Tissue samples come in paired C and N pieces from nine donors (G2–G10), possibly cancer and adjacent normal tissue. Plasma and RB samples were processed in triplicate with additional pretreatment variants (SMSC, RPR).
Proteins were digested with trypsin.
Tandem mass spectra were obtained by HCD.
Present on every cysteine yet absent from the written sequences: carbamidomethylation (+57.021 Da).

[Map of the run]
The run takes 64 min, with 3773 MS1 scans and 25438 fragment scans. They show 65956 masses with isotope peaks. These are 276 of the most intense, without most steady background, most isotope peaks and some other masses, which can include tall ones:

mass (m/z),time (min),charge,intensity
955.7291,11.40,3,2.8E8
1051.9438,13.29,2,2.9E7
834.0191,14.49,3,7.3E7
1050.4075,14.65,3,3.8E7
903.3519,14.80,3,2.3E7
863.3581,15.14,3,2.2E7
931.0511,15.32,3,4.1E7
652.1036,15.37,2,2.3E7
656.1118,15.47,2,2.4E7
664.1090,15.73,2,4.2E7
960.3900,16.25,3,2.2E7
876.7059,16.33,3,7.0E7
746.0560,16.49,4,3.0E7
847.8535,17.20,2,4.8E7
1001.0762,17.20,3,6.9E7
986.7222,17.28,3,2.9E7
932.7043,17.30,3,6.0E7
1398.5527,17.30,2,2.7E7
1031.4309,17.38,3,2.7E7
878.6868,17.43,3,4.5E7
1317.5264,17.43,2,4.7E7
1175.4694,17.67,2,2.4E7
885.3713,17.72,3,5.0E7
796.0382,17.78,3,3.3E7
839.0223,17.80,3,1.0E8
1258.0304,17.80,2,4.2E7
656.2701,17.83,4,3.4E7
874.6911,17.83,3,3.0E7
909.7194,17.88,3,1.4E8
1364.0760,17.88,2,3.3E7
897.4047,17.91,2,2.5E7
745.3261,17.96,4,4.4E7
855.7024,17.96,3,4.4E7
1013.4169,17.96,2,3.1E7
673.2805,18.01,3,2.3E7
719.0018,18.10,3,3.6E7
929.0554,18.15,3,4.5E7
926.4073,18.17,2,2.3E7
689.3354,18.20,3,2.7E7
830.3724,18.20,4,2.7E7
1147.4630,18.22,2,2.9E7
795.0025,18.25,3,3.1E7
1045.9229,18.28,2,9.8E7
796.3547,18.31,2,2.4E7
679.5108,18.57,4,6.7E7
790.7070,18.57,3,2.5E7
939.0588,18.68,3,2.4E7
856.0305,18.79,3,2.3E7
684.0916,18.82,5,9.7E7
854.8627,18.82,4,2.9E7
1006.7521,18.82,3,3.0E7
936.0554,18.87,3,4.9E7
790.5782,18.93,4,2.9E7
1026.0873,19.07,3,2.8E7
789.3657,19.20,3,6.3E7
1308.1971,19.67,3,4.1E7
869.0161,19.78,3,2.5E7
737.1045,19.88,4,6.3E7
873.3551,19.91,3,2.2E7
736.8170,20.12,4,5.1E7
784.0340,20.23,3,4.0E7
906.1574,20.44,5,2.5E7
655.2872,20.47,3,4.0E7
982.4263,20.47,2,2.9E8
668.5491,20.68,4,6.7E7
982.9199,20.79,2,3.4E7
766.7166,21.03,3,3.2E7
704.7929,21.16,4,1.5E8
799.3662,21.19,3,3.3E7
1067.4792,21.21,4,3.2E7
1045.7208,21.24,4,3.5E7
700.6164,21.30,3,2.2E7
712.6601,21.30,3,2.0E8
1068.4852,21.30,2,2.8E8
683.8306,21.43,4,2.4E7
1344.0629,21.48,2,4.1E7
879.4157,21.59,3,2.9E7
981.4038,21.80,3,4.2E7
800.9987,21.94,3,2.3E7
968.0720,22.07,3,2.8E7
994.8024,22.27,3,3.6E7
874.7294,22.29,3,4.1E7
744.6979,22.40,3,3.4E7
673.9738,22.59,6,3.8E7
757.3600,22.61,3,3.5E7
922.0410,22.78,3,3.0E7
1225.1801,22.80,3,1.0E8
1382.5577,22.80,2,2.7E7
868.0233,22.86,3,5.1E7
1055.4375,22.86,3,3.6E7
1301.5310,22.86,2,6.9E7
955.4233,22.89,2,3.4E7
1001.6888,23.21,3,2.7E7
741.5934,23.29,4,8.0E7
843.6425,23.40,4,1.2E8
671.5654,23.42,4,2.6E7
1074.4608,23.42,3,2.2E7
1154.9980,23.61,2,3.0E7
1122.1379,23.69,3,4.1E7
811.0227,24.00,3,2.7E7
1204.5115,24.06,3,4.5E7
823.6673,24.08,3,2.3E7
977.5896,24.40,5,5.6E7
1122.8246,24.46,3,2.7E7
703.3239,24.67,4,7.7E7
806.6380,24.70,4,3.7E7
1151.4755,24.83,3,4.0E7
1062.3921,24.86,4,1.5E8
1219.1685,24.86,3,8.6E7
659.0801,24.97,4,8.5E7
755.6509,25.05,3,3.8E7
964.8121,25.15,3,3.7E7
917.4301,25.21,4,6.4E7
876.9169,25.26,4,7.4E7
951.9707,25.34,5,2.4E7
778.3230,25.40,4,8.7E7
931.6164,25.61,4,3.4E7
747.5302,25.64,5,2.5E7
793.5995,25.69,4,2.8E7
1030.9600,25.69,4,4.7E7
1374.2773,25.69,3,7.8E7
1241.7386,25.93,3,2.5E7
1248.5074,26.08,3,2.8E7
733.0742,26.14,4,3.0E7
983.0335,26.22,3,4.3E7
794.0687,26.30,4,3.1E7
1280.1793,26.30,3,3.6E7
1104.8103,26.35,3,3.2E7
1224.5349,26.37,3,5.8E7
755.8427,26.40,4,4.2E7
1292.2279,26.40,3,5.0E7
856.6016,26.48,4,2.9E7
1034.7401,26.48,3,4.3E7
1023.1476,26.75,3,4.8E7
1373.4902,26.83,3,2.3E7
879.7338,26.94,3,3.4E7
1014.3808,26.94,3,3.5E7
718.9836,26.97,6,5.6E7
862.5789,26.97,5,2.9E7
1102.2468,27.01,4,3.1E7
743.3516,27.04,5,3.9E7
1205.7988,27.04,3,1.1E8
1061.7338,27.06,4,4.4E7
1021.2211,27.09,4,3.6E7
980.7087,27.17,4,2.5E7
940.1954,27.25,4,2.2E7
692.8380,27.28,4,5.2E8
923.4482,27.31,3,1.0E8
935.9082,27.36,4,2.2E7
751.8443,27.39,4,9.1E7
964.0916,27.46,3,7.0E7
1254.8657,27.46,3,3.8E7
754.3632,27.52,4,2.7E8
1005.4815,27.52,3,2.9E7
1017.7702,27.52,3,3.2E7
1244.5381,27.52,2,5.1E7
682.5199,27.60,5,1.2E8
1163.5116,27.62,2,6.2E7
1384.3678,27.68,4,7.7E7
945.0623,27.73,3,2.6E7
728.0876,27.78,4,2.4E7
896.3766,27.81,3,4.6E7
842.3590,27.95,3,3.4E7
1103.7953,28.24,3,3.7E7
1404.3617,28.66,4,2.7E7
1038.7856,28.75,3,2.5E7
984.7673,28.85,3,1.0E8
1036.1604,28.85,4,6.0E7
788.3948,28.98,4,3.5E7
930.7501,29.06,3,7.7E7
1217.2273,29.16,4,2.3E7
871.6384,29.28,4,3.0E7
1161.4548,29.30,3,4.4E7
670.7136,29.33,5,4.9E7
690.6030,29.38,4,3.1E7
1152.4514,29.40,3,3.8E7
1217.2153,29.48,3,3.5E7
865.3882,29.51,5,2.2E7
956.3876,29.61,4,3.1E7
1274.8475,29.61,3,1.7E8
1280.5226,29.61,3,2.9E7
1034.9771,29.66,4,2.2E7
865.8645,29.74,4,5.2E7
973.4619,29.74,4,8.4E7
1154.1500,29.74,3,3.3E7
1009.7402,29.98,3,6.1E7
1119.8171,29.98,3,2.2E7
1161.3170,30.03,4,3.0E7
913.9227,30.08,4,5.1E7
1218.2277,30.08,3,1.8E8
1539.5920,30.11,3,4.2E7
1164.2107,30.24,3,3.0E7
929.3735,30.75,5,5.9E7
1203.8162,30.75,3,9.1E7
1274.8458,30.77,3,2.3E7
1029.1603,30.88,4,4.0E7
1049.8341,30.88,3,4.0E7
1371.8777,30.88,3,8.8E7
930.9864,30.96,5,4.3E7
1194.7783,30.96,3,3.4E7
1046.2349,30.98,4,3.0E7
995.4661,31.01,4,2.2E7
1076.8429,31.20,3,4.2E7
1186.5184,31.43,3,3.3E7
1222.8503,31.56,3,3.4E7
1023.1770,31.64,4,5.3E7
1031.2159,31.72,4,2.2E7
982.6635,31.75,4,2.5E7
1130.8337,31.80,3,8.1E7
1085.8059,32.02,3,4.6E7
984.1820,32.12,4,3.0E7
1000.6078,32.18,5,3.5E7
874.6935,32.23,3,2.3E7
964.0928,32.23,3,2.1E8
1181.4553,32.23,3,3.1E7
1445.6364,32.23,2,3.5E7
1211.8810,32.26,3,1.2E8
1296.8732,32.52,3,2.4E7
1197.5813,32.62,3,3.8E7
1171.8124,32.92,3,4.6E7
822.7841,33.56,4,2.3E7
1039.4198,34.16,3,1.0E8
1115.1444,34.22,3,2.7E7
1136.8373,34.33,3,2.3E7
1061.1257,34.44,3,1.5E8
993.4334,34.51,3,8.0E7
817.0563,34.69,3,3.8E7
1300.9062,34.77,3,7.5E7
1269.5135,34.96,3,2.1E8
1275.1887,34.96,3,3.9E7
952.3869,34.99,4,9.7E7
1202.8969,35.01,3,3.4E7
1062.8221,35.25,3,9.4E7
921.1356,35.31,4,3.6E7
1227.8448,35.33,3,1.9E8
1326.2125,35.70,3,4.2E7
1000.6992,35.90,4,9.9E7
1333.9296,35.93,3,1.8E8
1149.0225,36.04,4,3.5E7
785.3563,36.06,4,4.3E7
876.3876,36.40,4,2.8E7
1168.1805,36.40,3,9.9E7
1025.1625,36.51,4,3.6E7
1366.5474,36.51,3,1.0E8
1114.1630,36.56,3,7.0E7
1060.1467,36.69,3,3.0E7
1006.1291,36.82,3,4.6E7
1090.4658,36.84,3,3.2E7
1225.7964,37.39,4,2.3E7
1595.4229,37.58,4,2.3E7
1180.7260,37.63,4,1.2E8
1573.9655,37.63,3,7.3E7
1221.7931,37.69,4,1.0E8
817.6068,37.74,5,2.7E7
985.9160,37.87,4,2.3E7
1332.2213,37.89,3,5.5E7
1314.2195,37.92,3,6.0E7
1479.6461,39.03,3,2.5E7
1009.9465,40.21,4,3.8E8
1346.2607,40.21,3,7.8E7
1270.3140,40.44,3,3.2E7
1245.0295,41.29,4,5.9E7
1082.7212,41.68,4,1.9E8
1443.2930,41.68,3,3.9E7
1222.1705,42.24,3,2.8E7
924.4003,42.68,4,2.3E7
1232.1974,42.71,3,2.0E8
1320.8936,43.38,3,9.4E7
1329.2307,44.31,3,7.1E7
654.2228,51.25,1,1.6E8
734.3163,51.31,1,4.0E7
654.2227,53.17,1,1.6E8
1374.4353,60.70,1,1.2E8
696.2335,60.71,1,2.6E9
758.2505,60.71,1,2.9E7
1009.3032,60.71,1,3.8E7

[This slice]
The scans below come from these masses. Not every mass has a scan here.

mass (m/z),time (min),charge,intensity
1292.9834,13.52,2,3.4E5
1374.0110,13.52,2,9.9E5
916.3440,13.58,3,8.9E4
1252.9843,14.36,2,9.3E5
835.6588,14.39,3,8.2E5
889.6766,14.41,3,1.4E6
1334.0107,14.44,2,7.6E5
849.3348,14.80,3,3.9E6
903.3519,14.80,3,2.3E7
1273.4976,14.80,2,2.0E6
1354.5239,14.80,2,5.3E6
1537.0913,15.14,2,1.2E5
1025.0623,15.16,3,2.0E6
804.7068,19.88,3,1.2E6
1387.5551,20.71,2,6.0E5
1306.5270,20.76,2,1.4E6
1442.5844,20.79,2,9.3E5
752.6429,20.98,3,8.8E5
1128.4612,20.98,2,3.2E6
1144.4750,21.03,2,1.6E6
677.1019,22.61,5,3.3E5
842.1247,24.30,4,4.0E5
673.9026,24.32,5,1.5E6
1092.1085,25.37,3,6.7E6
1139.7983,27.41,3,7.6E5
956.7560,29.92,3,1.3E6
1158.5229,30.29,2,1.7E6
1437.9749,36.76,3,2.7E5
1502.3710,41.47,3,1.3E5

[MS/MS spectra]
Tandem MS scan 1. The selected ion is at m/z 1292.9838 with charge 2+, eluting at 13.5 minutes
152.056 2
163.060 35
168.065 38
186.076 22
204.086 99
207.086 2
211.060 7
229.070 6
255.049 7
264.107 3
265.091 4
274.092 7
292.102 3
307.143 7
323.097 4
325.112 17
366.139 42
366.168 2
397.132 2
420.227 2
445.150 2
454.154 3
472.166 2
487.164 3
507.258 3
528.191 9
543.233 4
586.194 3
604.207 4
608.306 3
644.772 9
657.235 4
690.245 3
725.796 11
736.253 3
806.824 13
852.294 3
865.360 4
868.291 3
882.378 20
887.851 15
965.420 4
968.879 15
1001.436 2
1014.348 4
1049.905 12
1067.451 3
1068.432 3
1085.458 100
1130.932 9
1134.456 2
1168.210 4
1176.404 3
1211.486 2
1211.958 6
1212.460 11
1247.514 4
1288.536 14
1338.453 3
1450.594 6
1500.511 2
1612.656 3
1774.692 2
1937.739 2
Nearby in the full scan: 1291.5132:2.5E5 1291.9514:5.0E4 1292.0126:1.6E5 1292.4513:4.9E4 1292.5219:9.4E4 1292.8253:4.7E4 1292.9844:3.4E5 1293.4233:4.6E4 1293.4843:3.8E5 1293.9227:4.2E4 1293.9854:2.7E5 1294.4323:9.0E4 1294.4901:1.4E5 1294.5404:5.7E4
Annotated peaks: 307.143: y2 +CK; 420.227: y3 +L; 507.258: y4 +S; 608.306: y5 +T; 445.150: b4-H2O; 168.065: HexNAc-2H2O; 186.076: HexNAc-H2O; 204.086: HexNAc; 366.139: HexHexNAc; 528.191: Hex2HexNAc; 543.233: Y1++; 644.772: Y2++; 725.796: Y3++; 806.824: Y4++; 882.378: Y0; 887.851: Y5++; 1085.458: Y1; 1288.536: Y2; 1450.594: Y3; 1612.656: Y4; 1774.692: Y5
Ranked matches: {"CNTSLCK with an N-glycan of about 1703 Da, composition not settled": "strong, 90%"}

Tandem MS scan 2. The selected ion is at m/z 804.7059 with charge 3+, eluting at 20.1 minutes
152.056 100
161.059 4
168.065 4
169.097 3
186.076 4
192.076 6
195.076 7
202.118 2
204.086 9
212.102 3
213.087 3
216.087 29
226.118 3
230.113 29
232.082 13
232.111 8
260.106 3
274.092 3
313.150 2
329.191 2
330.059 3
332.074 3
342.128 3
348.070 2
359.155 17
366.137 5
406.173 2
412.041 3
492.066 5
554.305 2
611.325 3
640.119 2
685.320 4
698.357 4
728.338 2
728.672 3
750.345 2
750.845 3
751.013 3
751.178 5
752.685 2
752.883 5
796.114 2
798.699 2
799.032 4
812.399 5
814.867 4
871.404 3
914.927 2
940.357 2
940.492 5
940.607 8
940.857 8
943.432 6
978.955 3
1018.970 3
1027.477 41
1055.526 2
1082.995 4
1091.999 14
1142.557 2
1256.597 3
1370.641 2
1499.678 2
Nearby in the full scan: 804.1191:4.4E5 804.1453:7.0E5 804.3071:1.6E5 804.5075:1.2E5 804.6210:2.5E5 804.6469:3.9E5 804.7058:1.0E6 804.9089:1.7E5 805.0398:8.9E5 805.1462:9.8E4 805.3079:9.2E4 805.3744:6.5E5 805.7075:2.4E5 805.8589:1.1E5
Annotated peaks: 329.191: y3 +GPR; 554.305: y5 +PQ; 611.325: y6 +G; 698.357: y7 +S; 812.399: y8 +N; 940.492: y9 +K; 1055.526: y10 +D; 1142.557: y11 +S; 1256.597: y12 +N; 1370.641: y13 +N; 1499.678: y14 +E; 750.345: y14++; 814.867: y15++ +E; 871.404: y16++ +L; 914.927: y17++ +S; 943.432: y18++ +G; 978.955: y19++ +A; 1027.477: y20++ +P; 685.320: y20+++; 1091.999: y21++ +E; 728.338: y21+++; 230.113: b2 +TQ; 359.155: b3 +E; 1018.970: y20-NH3++; 1082.995: y21-H2O++; 212.102: b2-H2O; 213.087: b2-NH3; 342.128: b3-NH3; 202.118: a2; 798.699: precursor-H2O+++; 799.032: precursor-NH3+++; 226.118: int(PAG); 313.150: int(PAGS); 728.672: y21+++ M+1; 750.845: y14++ M+1
Ranked matches: {"TQEPAGSLEENNSDKNSGPQGPR": "very strong, 99%"}

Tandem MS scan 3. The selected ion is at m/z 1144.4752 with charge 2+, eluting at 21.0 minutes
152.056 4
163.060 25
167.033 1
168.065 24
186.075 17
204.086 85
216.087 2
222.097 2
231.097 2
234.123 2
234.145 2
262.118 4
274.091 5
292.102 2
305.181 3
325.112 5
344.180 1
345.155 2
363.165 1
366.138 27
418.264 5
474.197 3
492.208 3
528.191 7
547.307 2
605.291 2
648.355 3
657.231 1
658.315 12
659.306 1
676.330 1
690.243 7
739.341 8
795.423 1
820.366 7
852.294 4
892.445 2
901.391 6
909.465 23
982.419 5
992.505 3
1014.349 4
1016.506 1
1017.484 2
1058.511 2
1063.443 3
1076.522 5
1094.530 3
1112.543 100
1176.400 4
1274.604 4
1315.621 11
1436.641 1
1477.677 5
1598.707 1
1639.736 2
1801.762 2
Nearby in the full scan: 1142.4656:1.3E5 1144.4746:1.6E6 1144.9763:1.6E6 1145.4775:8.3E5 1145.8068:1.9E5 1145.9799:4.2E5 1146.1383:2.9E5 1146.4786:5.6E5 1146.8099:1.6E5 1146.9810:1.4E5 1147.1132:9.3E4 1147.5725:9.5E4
Annotated peaks: 234.145: y2 +SK; 305.181: y3 +A; 418.264: y4 +I; 547.307: y5 +E; 648.355: y6 +T; 795.423: y7 +F; 262.118: b2 +NF; 363.165: b3 +T; 492.208: b4 +E; 605.291: b5 +I; 676.330: b6 +A; 345.155: b3-H2O; 474.197: b4-H2O; 658.315: b6-H2O; 659.306: b6-NH3; 234.123: a2; 168.065: HexNAc-2H2O; 186.075: HexNAc-H2O; 204.086: HexNAc; 366.138: HexHexNAc; 528.191: Hex2HexNAc; 739.341: Y3++; 820.366: Y4++; 901.391: Y5++; 909.465: Y0; 1112.543: Y1; 1315.621: Y2; 1477.677: Y3; 1639.736: Y4; 231.097: int(TE); 344.180: int(TEI)
Ranked matches: {"NFTEIASK with an N-glycan of about 1378 Da, composition not settled": "strong, 90%"}

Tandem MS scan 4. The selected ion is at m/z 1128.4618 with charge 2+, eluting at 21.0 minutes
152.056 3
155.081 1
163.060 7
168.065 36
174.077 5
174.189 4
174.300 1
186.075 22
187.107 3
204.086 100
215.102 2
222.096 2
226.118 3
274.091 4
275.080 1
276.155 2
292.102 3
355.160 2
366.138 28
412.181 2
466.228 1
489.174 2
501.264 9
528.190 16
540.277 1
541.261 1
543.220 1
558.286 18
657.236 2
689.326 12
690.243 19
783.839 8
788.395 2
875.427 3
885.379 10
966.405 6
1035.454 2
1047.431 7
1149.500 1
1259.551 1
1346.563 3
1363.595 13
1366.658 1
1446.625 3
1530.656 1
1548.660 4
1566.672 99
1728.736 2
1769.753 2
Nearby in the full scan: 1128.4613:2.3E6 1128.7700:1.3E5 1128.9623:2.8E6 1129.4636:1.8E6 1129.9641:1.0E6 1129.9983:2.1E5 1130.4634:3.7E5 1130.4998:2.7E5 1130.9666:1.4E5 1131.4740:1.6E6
Annotated peaks: 276.155: y2 +EK; 501.264: y4 +PQ; 558.286: y5 +G; 689.326: y6 +M; 788.395: y7 +V; 875.427: y8 +S; 1035.454: y9 +C; 1149.500: y10 +N; 215.102: b2 +DV; 489.174: b4 +NC; 540.277: y5-H2O; 541.261: y5-NH3; 187.107: a2; 168.065: HexNAc-2H2O; 186.075: HexNAc-H2O; 204.086: HexNAc; 366.138: HexHexNAc; 528.190: Hex2HexNAc; 783.839: Y1++; 885.379: Y2++; 966.405: Y3++; 1047.431: Y4++; 1363.595: Y0; 1566.672: Y1; 1769.753: Y2; 155.081: int(GP); 226.118: int(PQ); 275.080: int(NC); 355.160: int(PQE); 412.181: int(GPQE)
Ranked matches: {"DVNCSVMGPQEK, glycosylated (about 892 Da of glycan, composition uncertain)": "strong, 90%"}

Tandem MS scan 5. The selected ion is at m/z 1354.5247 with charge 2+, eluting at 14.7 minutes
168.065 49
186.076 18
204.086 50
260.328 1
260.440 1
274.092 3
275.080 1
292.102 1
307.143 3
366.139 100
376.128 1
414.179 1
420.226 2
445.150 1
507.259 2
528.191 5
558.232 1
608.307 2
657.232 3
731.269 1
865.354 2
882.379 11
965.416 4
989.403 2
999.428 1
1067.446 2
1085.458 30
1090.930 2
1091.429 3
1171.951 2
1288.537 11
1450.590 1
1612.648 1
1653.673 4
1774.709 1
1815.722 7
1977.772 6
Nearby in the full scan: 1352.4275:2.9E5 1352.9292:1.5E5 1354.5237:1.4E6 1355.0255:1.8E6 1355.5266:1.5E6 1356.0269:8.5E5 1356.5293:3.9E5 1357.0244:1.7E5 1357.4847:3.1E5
Annotated peaks: 307.143: y2 +CK; 420.226: y3 +L; 507.259: y4 +S; 608.307: y5 +T; 275.080: b2 +CN; 376.128: b3 +T; 445.150: b4-H2O; 558.232: b5-H2O; 168.065: HexNAc-2H2O; 186.076: HexNAc-H2O; 204.086: HexNAc; 366.139: HexHexNAc; 528.191: Hex2HexNAc; 882.379: Y0; 1085.458: Y1; 1288.537: Y2; 1450.590: Y3; 1612.648: Y4; 1774.709: Y5
Ranked matches: {"CNTSLCK, glycosylated (about 1826 Da of glycan, composition uncertain)": "strong, 90%"}

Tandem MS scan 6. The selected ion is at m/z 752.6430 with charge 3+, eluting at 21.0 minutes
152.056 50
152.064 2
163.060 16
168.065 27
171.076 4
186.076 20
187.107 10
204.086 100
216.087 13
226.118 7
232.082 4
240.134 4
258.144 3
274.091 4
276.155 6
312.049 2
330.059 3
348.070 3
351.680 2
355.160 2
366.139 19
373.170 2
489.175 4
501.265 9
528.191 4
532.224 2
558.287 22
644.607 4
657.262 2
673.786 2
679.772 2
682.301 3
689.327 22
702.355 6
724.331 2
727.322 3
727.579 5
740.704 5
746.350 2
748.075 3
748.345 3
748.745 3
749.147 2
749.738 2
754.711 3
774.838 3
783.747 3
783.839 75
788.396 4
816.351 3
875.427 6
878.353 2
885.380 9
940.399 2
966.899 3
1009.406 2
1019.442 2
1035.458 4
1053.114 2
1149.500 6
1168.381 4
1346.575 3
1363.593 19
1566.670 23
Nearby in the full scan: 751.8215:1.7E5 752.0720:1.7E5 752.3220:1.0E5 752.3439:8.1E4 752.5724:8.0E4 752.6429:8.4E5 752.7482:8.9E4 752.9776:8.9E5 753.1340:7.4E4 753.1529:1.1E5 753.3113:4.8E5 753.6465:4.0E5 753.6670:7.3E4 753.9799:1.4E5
Annotated peaks: 276.155: y2 +EK; 501.265: y4 +PQ; 558.287: y5 +G; 689.327: y6 +M; 788.396: y7 +V; 875.427: y8 +S; 1035.458: y9 +C; 1149.500: y10 +N; 489.175: b4; 258.144: y2-H2O; 657.262: b6-H2O; 187.107: a2; 168.065: HexNAc-2H2O; 186.076: HexNAc-H2O; 204.086: HexNAc; 366.139: HexHexNAc; 528.191: Hex2HexNAc; 644.607: Y3+++; 682.301: Y0++; 783.839: Y1++; 885.380: Y2++; 1363.593: Y0; 1566.670: Y1; 226.118: int(PQ); 355.160: int(PQE)
Ranked matches: {"DVN[Glycan:HexNAc2Hex3]CSVMGPQEK": "strong, 90%"}

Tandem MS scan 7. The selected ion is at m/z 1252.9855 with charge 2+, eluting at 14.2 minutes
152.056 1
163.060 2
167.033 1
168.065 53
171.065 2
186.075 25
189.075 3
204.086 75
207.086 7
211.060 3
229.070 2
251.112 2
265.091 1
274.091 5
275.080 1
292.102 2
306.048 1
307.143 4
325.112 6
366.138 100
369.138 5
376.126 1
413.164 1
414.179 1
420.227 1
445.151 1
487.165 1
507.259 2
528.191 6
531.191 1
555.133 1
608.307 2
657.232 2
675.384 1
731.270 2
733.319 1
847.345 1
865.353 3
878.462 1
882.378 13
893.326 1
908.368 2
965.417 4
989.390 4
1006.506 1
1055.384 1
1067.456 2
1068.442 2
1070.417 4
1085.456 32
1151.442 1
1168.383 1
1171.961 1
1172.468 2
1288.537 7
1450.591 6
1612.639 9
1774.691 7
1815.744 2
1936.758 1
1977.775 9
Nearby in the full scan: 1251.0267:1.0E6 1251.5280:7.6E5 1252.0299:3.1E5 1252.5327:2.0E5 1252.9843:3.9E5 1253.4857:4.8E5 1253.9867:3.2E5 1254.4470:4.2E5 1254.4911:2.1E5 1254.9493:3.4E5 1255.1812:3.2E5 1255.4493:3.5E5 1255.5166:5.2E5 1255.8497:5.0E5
Annotated peaks: 307.143: y2 +CK; 420.227: y3 +L; 507.259: y4 +S; 608.307: y5 +T; 275.080: b2 +CN; 376.126: b3 +T; 445.151: b4-H2O; 168.065: HexNAc-2H2O; 186.075: HexNAc-H2O; 204.086: HexNAc; 366.138: HexHexNAc; 528.191: Hex2HexNAc; 882.378: Y0; 1085.456: Y1; 1288.537: Y2; 1450.591: Y3; 1612.639: Y4; 1774.691: Y5
Ranked matches: {"CNTSLCK plus an N-glycan near 1623 Da; its composition is open": "strong, 90%"}

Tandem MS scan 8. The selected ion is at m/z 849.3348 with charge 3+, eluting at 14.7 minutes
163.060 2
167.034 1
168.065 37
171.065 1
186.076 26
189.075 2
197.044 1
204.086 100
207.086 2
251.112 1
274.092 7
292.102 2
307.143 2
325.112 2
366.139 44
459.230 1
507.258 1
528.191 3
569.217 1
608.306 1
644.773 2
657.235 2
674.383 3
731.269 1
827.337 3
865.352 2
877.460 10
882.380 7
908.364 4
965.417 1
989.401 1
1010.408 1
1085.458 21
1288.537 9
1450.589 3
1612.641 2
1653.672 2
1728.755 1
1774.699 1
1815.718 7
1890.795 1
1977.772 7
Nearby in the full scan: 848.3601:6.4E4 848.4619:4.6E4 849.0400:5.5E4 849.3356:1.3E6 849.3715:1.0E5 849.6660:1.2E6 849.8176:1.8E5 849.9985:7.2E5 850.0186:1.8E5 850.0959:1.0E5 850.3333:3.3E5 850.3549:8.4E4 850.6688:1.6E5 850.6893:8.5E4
Annotated peaks: 307.143: y2 +CK; 507.258: y4 +SL; 608.306: y5 +T; 168.065: HexNAc-2H2O; 186.076: HexNAc-H2O; 204.086: HexNAc; 366.139: HexHexNAc; 528.191: Hex2HexNAc; 644.773: Y2++; 882.380: Y0; 1085.458: Y1; 1288.537: Y2; 1450.589: Y3; 1612.641: Y4; 1774.699: Y5
Ranked matches: {"CNTSLCK carrying about 1664 Da of N-glycan of unsettled composition": "strong, 90%"}

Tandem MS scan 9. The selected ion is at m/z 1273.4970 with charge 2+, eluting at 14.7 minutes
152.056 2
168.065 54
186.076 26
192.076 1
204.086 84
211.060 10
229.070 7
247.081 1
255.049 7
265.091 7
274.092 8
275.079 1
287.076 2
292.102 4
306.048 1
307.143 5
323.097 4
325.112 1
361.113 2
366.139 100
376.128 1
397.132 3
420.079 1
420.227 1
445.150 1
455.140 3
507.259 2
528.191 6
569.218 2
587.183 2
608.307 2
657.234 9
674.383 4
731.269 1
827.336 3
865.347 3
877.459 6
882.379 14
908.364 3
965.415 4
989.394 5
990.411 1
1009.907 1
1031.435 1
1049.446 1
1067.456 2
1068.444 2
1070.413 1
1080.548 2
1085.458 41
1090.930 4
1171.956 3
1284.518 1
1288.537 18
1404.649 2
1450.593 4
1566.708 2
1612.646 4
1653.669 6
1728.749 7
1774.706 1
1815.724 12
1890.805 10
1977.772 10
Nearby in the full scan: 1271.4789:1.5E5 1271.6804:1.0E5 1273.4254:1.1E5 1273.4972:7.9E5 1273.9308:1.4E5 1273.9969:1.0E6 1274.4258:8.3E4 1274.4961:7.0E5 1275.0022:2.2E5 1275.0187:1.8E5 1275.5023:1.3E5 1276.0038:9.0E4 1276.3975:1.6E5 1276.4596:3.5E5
Annotated peaks: 307.143: y2 +CK; 420.227: y3 +L; 507.259: y4 +S; 608.307: y5 +T; 275.079: b2 +CN; 376.128: b3 +T; 445.150: b4-H2O; 168.065: HexNAc-2H2O; 186.076: HexNAc-H2O; 204.086: HexNAc; 366.139: HexHexNAc; 528.191: Hex2HexNAc; 882.379: Y0; 1085.458: Y1; 1288.537: Y2; 1450.593: Y3; 1612.646: Y4; 1774.706: Y5
Ranked matches: {"CNTSLCK with an N-glycan of about 1664 Da, composition not settled": "strong, 90%"}

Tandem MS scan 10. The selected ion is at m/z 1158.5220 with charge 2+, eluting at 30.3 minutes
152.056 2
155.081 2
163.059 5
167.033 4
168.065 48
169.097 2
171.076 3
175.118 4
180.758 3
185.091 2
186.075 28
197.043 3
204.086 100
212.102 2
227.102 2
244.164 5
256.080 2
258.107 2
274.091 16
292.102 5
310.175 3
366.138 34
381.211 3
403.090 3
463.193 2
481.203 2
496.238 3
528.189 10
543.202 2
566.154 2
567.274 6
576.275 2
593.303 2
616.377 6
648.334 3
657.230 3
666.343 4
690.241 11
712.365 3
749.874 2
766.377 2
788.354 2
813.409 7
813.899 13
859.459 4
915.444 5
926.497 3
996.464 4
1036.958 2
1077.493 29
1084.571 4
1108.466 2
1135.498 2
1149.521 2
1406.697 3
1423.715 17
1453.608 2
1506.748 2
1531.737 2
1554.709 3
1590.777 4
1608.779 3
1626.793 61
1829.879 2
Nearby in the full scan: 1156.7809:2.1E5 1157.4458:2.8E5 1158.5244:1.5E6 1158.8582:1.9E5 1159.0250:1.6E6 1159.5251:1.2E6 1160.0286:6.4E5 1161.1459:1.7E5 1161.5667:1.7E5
Annotated peaks: 310.175: y2 +YK; 381.211: y3 +A; 496.238: y4 +D; 567.274: y5 +A; 666.343: y6 +V; 813.409: y7 +F; 926.497: y8 +L; 1084.571: y10 +GT; 648.334: y12++ +PN; 481.203: b6-NH3; 593.303: b7-H2O; 168.065: HexNAc-2H2O; 186.075: HexNAc-H2O; 204.086: HexNAc; 366.138: HexHexNAc; 528.189: Hex2HexNAc; 712.365: Y0++; 813.899: Y1++; 915.444: Y2++; 996.464: Y3++; 1077.493: Y4++; 1423.715: Y0; 1626.793: Y1; 1829.879: Y2; 155.081: int(GP); 212.102: int(PN); 258.107: int(ADA)
Ranked matches: {"AGPNGTLFVADAYK, glycosylated (about 892 Da of glycan, composition uncertain)": "strong, 90%"}

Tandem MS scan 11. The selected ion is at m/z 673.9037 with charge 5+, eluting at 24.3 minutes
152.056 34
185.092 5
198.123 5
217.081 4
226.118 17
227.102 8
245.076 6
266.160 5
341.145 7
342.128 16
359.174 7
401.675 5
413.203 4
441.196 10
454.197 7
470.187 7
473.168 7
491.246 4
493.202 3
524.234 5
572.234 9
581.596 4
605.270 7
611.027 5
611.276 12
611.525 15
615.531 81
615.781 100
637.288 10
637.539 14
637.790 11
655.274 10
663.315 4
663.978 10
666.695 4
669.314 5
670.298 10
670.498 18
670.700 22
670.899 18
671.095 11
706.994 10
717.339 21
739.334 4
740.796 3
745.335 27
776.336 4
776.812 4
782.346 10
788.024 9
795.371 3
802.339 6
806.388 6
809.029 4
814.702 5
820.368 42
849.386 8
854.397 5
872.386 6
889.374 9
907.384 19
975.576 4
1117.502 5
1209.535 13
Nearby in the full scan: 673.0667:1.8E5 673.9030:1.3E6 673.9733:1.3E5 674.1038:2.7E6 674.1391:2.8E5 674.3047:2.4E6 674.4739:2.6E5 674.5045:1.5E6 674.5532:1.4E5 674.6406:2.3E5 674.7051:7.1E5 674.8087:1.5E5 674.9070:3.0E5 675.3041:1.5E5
Annotated peaks: 491.246: y4; 717.339: y6 +PE; 359.174: y6++; 854.397: y7 +H; 1209.535: y10 +PEE; 605.270: y10++; 669.314: y11++ +K; 663.978: y17+++; 706.994: y18+++ +E; 1117.502: y19++ +D; 745.335: y19+++; 788.024: y20+++ +Q; 849.386: y22+++ +SP; 473.168: b4; 572.234: b5 +V; 907.384: b8 +TFS; 655.274: b6-H2O; 802.339: b7-H2O; 889.374: b8-H2O; 670.298: precursor-H2O^5; 670.498: precursor-NH3^5; 341.145: int(PQD); 342.128: int(PED); 441.196: int(PEDV); 470.187: int(PQDE); 493.202: int(PEEH); 670.700: precursor-NH3^5 M+1; 670.899: precursor-NH3^5 M+2; 671.095: precursor-NH3^5 M+3
Ranked matches: {"MPEDVTFSPQDETQTANHKPEEHPEENTK": "strong, 90%"}

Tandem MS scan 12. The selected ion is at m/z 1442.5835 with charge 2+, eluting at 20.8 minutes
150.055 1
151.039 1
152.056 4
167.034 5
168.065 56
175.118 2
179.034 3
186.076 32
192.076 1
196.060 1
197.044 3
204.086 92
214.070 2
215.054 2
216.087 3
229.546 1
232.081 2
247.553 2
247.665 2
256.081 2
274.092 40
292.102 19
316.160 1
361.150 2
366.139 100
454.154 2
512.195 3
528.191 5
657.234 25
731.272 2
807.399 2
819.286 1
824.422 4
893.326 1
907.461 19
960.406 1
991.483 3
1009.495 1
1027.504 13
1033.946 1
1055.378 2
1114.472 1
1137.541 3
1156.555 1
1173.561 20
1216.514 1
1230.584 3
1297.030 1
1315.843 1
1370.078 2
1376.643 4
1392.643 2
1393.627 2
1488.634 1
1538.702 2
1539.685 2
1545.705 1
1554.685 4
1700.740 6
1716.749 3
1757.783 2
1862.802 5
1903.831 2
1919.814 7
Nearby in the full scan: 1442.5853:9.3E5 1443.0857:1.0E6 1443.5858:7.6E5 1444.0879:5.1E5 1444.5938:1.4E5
Annotated peaks: none made
Ranked matches: unidentified

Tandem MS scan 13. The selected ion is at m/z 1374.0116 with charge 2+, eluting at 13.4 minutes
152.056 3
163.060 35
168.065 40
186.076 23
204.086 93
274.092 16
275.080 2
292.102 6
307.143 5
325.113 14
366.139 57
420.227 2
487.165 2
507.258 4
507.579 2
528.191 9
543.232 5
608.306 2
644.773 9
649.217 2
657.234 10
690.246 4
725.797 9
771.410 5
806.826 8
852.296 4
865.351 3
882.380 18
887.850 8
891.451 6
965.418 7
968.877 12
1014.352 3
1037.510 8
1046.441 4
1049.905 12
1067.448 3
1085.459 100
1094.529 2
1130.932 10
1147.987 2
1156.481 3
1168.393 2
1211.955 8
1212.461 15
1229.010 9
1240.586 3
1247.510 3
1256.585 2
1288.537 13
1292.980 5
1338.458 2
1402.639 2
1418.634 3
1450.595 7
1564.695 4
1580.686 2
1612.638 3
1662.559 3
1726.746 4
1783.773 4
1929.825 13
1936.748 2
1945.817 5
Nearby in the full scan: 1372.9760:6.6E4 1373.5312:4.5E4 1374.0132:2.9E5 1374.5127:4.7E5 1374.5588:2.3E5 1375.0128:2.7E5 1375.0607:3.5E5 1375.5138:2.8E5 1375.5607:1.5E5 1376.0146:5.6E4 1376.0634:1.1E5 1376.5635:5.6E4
Annotated peaks: 307.143: y2 +CK; 420.227: y3 +L; 507.258: y4 +S; 608.306: y5 +T; 275.080: b2 +CN; 168.065: HexNAc-2H2O; 186.076: HexNAc-H2O; 204.086: HexNAc; 366.139: HexHexNAc; 528.191: Hex2HexNAc; 543.232: Y1++; 644.773: Y2++; 725.797: Y3++; 806.826: Y4++; 882.380: Y0; 887.850: Y5++; 1085.459: Y1; 1288.537: Y2; 1450.595: Y3; 1612.638: Y4
Ranked matches: {"CNTSLCK with an N-glycan of about 1865 Da, composition not settled": "strong, 90%"}

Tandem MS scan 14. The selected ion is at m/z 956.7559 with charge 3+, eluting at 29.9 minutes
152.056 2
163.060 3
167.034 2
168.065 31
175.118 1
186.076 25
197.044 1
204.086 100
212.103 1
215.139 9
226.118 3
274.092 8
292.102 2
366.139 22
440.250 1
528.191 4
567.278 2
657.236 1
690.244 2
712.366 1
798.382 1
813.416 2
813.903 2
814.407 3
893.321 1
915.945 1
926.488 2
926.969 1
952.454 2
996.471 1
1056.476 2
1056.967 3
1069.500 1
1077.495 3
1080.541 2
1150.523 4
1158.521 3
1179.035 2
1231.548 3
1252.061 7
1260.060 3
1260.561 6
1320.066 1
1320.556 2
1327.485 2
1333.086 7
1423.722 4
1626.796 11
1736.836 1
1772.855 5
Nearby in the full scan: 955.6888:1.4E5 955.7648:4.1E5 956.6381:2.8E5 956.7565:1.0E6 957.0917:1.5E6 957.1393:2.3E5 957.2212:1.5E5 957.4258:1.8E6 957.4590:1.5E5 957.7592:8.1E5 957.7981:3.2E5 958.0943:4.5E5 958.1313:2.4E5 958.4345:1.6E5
Annotated peaks: 567.278: y5; 813.416: y7 +FV; 926.488: y8 +L; 226.118: b3 +AGP; 168.065: HexNAc-2H2O; 186.076: HexNAc-H2O; 204.086: HexNAc; 366.139: HexHexNAc; 528.191: Hex2HexNAc; 712.366: Y0++; 813.903: Y1++; 996.471: Y3++; 1077.495: Y4++; 1158.521: Y5++; 1423.722: Y0; 1626.796: Y1; 1772.855: Y1+Fuc; 212.103: int(PN); 215.139: int(TL); 814.407: Y1++ M+1
Ranked matches: {"AGPNGTLFVADAYK carrying about 1445 Da of N-glycan of unsettled composition": "strong, 90%"}

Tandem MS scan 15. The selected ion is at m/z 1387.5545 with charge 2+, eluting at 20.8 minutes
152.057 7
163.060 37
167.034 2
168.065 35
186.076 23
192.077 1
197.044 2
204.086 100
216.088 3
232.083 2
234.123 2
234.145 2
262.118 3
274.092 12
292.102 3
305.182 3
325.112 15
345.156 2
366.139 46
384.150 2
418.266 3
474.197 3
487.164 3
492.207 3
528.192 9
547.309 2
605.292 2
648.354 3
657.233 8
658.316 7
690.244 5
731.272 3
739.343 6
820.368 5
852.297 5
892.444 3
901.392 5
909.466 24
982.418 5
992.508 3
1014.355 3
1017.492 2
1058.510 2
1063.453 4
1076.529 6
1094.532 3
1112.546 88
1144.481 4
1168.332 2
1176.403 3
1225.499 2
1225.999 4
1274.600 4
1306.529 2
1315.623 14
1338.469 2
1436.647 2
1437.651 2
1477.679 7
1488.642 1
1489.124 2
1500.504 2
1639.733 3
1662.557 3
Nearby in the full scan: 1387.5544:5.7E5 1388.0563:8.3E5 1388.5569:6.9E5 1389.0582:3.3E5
Annotated peaks: 234.145: y2 +SK; 305.182: y3 +A; 418.266: y4 +I; 547.309: y5 +E; 648.354: y6 +T; 262.118: b2 +NF; 492.207: b4 +TE; 605.292: b5 +I; 345.156: b3-H2O; 474.197: b4-H2O; 658.316: b6-H2O; 234.123: a2; 168.065: HexNAc-2H2O; 186.076: HexNAc-H2O; 204.086: HexNAc; 366.139: HexHexNAc; 528.192: Hex2HexNAc; 739.343: Y3++; 820.368: Y4++; 901.392: Y5++; 909.466: Y0; 1112.546: Y1; 1315.623: Y2; 1477.679: Y3; 1639.733: Y4
Ranked matches: {"NFTEIASK with an N-glycan of about 1865 Da, composition not settled": "strong, 90%"}

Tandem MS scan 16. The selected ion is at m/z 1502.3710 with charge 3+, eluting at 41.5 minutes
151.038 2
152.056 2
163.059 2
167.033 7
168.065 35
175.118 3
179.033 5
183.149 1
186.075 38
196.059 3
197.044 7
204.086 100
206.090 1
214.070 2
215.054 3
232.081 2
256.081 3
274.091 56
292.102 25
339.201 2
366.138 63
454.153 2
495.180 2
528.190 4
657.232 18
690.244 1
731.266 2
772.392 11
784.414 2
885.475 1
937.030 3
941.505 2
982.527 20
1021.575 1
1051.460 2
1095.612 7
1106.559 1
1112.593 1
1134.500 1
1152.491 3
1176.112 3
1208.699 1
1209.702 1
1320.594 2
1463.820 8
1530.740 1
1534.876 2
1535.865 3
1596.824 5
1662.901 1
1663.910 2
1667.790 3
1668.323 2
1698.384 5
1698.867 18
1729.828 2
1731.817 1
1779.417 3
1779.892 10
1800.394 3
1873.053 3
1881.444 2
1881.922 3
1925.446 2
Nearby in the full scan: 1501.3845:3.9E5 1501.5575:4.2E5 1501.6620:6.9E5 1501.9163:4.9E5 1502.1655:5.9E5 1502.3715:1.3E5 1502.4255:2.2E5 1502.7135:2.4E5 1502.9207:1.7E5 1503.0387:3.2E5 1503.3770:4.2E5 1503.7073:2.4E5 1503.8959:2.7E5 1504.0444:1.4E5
Annotated peaks: 175.118: y1 +R; 772.392: y7; 885.475: y8 +L; 982.527: y9 +P; 1095.612: y10 +L; 1208.699: y11 +I; 1463.820: y14 +PSA; 1662.901: y16 +QA; 1873.053: y18 +PI; 937.030: y18++; 1051.460: b9; 1320.594: b12 +TPA; 1530.740: b14 +PI; 1729.828: b16 +QA; 1134.500: b10-H2O; 168.065: HexNAc-2H2O; 186.075: HexNAc-H2O; 204.086: HexNAc; 274.091: NeuAc-H2O; 292.102: NeuAc; 366.138: HexHexNAc; 528.190: Hex2HexNAc; 657.232: HexHexNAcNeuAc; 1596.824: Y0++; 339.201: int(PIQ); 1209.702: y11 M+1; 1663.910: y16 M+1
Ranked matches: {"IEETTM[Oxidation]TTQTPAPIQAPSAILPLPGQSVER plus O-linked sugar of composition HexNAc2Hex2NeuAc2 (+1312.455 Da), site not determined": "strong, 90%"}

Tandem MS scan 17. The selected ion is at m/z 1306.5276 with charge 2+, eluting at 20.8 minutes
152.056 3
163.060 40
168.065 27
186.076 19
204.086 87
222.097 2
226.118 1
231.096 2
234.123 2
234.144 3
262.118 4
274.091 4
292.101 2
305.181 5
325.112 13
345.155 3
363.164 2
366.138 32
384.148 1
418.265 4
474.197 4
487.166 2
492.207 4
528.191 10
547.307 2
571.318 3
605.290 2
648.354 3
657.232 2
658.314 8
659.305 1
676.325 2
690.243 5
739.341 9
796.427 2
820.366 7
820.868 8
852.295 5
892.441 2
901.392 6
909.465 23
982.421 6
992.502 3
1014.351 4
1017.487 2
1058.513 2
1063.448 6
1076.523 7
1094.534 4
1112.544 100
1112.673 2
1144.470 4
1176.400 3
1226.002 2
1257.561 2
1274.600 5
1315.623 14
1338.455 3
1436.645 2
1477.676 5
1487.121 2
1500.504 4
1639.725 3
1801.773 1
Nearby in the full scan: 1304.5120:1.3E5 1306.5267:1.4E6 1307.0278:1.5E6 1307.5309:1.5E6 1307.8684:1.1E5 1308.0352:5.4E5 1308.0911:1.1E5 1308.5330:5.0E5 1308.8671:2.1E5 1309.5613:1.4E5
Annotated peaks: 234.144: y2 +SK; 305.181: y3 +A; 418.265: y4 +I; 547.307: y5 +E; 648.354: y6 +T; 262.118: b2 +NF; 363.164: b3 +T; 492.207: b4 +E; 605.290: b5 +I; 676.325: b6 +A; 345.155: b3-H2O; 474.197: b4-H2O; 658.314: b6-H2O; 659.305: b6-NH3; 234.123: a2; 168.065: HexNAc-2H2O; 186.076: HexNAc-H2O; 204.086: HexNAc; 366.138: HexHexNAc; 528.191: Hex2HexNAc; 739.341: Y3++; 820.366: Y4++; 901.392: Y5++; 909.465: Y0; 1112.544: Y1; 1315.623: Y2; 1477.676: Y3; 1639.725: Y4; 1801.773: Y5; 231.096: int(TE); 820.868: Y4++ M+1
Ranked matches: {"NFTEIASK plus an N-glycan near 1703 Da; its composition is open": "strong, 90%"}

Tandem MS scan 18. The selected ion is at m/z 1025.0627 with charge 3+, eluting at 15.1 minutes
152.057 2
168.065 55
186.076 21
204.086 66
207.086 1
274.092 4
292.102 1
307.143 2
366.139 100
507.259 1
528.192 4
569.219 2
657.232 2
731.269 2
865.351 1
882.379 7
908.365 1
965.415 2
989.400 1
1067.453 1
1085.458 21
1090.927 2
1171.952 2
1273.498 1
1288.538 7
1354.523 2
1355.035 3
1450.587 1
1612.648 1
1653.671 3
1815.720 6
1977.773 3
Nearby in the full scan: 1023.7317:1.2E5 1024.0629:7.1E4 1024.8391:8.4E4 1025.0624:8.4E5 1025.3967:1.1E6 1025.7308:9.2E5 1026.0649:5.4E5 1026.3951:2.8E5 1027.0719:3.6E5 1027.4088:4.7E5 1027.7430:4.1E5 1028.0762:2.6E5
Annotated peaks: 307.143: y2 +CK; 507.259: y4 +SL; 168.065: HexNAc-2H2O; 186.076: HexNAc-H2O; 204.086: HexNAc; 366.139: HexHexNAc; 528.192: Hex2HexNAc; 882.379: Y0; 1085.458: Y1; 1288.538: Y2; 1450.587: Y3; 1612.648: Y4
Ranked matches: {"CNTSLCK plus an N-glycan near 2191 Da; its composition is open": "strong, 90%"}

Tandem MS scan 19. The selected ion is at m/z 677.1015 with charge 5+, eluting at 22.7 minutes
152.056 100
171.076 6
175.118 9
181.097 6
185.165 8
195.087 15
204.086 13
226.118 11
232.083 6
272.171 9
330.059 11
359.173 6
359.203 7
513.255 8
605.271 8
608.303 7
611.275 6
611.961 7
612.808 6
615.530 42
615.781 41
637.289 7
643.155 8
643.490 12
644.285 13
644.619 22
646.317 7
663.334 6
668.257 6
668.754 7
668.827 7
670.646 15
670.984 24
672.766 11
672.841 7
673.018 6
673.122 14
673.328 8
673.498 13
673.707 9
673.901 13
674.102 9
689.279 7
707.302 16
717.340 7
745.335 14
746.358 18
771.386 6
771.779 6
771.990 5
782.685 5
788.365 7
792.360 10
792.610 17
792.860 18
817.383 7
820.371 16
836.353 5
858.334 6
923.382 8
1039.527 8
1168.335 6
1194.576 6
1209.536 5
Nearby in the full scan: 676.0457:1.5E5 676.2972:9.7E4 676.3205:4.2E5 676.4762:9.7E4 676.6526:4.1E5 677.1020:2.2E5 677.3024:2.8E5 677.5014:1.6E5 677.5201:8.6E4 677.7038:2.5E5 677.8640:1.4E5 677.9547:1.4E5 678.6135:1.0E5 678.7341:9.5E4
Compared with scan 11, this peptide measures about 15.99 Da heavier. Shared peaks include that scan's y6, y6++, y10, y10++ and y19+++. Moved by the same mass: that scan's b8 to 923.382.
Annotated peaks: 717.340: y6; 359.173: y6++; 1209.536: y10; 605.271: y10++; 745.335: y19+++; 820.371: y21+++ +PQ; 689.279: b6; 836.353: b7 +F; 923.382: b8 +S; 181.097: b2-CH4SO; 673.498: precursor-H2O^5
Ranked matches: {"M[Oxidation]PEDVTFSPQDETQTANHKPEEHPEENTK": "weak, 60%"}

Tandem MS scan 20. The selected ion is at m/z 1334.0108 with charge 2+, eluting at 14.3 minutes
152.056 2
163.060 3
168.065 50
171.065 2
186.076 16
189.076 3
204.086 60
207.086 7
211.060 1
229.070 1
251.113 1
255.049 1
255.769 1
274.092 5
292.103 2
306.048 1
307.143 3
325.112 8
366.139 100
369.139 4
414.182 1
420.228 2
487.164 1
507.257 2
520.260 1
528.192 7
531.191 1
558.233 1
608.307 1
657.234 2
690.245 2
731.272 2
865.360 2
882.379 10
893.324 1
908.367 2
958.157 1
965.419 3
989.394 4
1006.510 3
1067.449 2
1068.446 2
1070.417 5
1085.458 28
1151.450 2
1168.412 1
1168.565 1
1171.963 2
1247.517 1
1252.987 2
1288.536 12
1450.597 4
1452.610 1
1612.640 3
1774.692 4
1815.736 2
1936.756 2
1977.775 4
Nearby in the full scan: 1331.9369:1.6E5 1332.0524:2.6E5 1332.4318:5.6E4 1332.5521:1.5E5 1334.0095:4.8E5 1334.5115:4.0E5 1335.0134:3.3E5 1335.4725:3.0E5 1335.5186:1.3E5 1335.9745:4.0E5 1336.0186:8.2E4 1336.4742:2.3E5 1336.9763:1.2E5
Annotated peaks: 307.143: y2 +CK; 420.228: y3 +L; 507.257: y4 +S; 608.307: y5 +T; 558.233: b5-H2O; 168.065: HexNAc-2H2O; 186.076: HexNAc-H2O; 204.086: HexNAc; 366.139: HexHexNAc; 528.192: Hex2HexNAc; 882.379: Y0; 1085.458: Y1; 1288.536: Y2; 1450.597: Y3; 1612.640: Y4; 1774.692: Y5
Ranked matches: {"CNTSLCK carrying about 1785 Da of N-glycan of unsettled composition": "strong, 90%"}

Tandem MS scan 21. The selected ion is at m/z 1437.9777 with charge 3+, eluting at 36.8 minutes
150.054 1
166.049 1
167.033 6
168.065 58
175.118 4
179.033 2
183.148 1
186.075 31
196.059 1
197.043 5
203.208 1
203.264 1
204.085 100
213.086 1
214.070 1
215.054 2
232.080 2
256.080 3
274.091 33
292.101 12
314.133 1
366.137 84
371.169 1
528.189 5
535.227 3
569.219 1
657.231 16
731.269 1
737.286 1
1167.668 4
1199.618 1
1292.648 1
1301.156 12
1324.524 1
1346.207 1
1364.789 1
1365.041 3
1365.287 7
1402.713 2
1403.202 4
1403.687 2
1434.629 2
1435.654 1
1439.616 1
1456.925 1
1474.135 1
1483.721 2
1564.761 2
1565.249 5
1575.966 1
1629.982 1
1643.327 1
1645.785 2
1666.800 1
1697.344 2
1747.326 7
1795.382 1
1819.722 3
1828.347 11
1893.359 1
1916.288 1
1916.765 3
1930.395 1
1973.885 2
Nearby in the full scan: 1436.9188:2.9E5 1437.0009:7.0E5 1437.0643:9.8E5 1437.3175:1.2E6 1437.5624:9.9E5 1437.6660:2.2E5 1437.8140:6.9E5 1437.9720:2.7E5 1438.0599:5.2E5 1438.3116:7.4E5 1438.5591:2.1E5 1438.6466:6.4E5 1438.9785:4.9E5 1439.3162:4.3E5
Annotated peaks: 175.118: y1 +R; 535.227: y4 +NMD; 737.286: y6 +SD; 1167.668: b10; 168.065: HexNAc-2H2O; 186.075: HexNAc-H2O; 204.085: HexNAc; 274.091: NeuAc-H2O; 292.101: NeuAc; 366.137: HexHexNAc; 528.189: Hex2HexNAc; 657.231: HexHexNAcNeuAc; 1199.618: Y0++; 1301.156: Y1++; 1402.713: Y2++; 1483.721: Y3++; 1564.761: Y4++; 1645.785: Y5++; 371.169: int(NQQ)
Ranked matches: {"KIESINQQLLPLGN[Glycan:HexNAc4Hex5NeuAc1]ISDNMDR": "strong, 90%"}

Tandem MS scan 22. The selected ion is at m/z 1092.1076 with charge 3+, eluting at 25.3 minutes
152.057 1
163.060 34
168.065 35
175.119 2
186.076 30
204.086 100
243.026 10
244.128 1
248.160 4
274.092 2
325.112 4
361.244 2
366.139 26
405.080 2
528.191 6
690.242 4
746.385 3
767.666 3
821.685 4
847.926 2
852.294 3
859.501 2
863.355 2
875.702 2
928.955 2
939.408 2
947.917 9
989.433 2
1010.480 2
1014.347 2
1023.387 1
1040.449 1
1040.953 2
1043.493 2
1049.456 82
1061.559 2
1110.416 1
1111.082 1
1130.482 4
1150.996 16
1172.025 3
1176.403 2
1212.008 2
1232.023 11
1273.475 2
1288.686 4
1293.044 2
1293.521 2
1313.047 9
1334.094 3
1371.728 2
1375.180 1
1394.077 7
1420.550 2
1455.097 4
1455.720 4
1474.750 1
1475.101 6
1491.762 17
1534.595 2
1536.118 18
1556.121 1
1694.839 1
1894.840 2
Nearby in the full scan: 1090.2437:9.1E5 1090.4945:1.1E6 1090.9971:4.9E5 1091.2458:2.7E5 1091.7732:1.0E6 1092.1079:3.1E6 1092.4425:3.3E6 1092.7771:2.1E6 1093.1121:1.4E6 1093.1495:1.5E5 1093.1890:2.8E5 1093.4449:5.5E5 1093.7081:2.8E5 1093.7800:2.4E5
Annotated peaks: 248.160: y2 +TK; 361.244: y3 +I; 244.128: b2 +KD; 863.355: b7; 1023.387: b8 +C; 1110.416: b9 +S; 1273.475: b10 +Y; 1420.550: b11 +F; 1534.595: b12 +N; 168.065: HexNAc-2H2O; 186.076: HexNAc-H2O; 204.086: HexNAc; 366.139: HexHexNAc; 528.191: Hex2HexNAc; 767.666: Y2+++; 821.685: Y3+++; 875.702: Y4+++; 947.917: Y0++; 1049.456: Y1++; 1150.996: Y2++; 1232.023: Y3++; 1313.047: Y4++; 1394.077: Y5++; 1894.840: Y0
Ranked matches: {"KDTCTQECSYFN[Glycan:HexNAc2Hex6]ITK picked at isotope +1": "strong, 90%"}

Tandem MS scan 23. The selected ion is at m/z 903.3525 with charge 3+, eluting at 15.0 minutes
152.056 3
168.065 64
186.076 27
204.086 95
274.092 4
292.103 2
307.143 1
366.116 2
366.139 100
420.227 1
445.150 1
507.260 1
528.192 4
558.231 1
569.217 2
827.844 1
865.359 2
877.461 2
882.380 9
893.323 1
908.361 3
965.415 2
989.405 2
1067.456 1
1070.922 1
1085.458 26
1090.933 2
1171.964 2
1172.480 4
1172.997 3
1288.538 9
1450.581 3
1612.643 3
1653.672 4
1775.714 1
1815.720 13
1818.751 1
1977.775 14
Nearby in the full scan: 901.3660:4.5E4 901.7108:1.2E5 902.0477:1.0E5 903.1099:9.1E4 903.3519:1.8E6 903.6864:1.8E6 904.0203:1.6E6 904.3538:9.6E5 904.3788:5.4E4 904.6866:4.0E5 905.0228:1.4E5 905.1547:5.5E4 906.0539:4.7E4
Annotated peaks: 307.143: y2 +CK; 420.227: y3 +L; 507.260: y4 +S; 445.150: b4-H2O; 558.231: b5-H2O; 168.065: HexNAc-2H2O; 186.076: HexNAc-H2O; 204.086: HexNAc; 366.139: HexHexNAc; 528.192: Hex2HexNAc; 882.380: Y0; 1085.458: Y1; 1288.538: Y2; 1450.581: Y3; 1612.643: Y4
Ranked matches: {"CNTSLCK with an N-glycan of about 1826 Da, composition not settled": "strong, 90%"}

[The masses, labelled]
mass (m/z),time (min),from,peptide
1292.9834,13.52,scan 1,"CNTSLCK with an N-glycan of about 1703 Da, composition not settled"
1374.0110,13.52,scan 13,CNTSLCK plus an N-glycan near 1865 Da; its composition is open
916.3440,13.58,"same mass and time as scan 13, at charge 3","CNTSLCK with an N-glycan of about 1865 Da, composition not settled"
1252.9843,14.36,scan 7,CNTSLCK plus an N-glycan near 1623 Da; its composition is open
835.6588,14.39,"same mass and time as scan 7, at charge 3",CNTSLCK plus an N-glycan near 1623 Da; its composition is open
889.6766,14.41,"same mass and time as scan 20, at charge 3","CNTSLCK with an N-glycan of about 1785 Da, composition not settled"
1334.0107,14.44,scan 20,"CNTSLCK with an N-glycan of about 1785 Da, composition not settled"
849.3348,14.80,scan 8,CNTSLCK plus an N-glycan near 1664 Da; its composition is open
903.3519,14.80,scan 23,CNTSLCK plus an N-glycan near 1826 Da; its composition is open
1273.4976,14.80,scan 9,CNTSLCK plus an N-glycan near 1664 Da; its composition is open
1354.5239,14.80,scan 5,CNTSLCK carrying about 1826 Da of N-glycan of unsettled composition
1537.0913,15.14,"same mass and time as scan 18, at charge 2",CNTSLCK plus an N-glycan near 2191 Da; its composition is open
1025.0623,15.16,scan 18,"CNTSLCK, glycosylated (about 2191 Da of glycan, composition uncertain)"
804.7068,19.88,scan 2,TQEPAGSLEENNSDKNSGPQGPR
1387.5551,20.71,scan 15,NFTEIASK carrying about 1865 Da of N-glycan of unsettled composition
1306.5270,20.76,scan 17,"NFTEIASK, glycosylated (about 1703 Da of glycan, composition uncertain)"
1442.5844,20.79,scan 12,unknown
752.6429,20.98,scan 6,DVN[Glycan:HexNAc2Hex3]CSVMGPQEK
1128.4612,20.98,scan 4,"DVNCSVMGPQEK, glycosylated (about 892 Da of glycan, composition uncertain)"
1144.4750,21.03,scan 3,"NFTEIASK, glycosylated (about 1378 Da of glycan, composition uncertain)"
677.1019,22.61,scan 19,M[Oxidation]PEDVTFSPQDETQTANHKPEEHPEENTK (uncertain)
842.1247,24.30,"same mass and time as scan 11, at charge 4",MPEDVTFSPQDETQTANHKPEEHPEENTK
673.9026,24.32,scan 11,MPEDVTFSPQDETQTANHKPEEHPEENTK
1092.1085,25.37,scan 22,KDTCTQECSYFN[Glycan:HexNAc2Hex6]ITK picked at isotope +1
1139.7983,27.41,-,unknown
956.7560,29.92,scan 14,AGPNGTLFVADAYK plus an N-glycan near 1445 Da; its composition is open
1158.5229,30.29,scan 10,AGPNGTLFVADAYK carrying about 892 Da of N-glycan of unsettled composition
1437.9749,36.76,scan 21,KIESINQQLLPLGN[Glycan:HexNAc4Hex5NeuAc1]ISDNMDR
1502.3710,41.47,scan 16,IEETTM[Oxidation]TTQTPAPIQAPSAILPLPGQSVER + O-linked sugar of composition HexNAc2Hex2NeuAc2 (+1312.455 Da) (site open)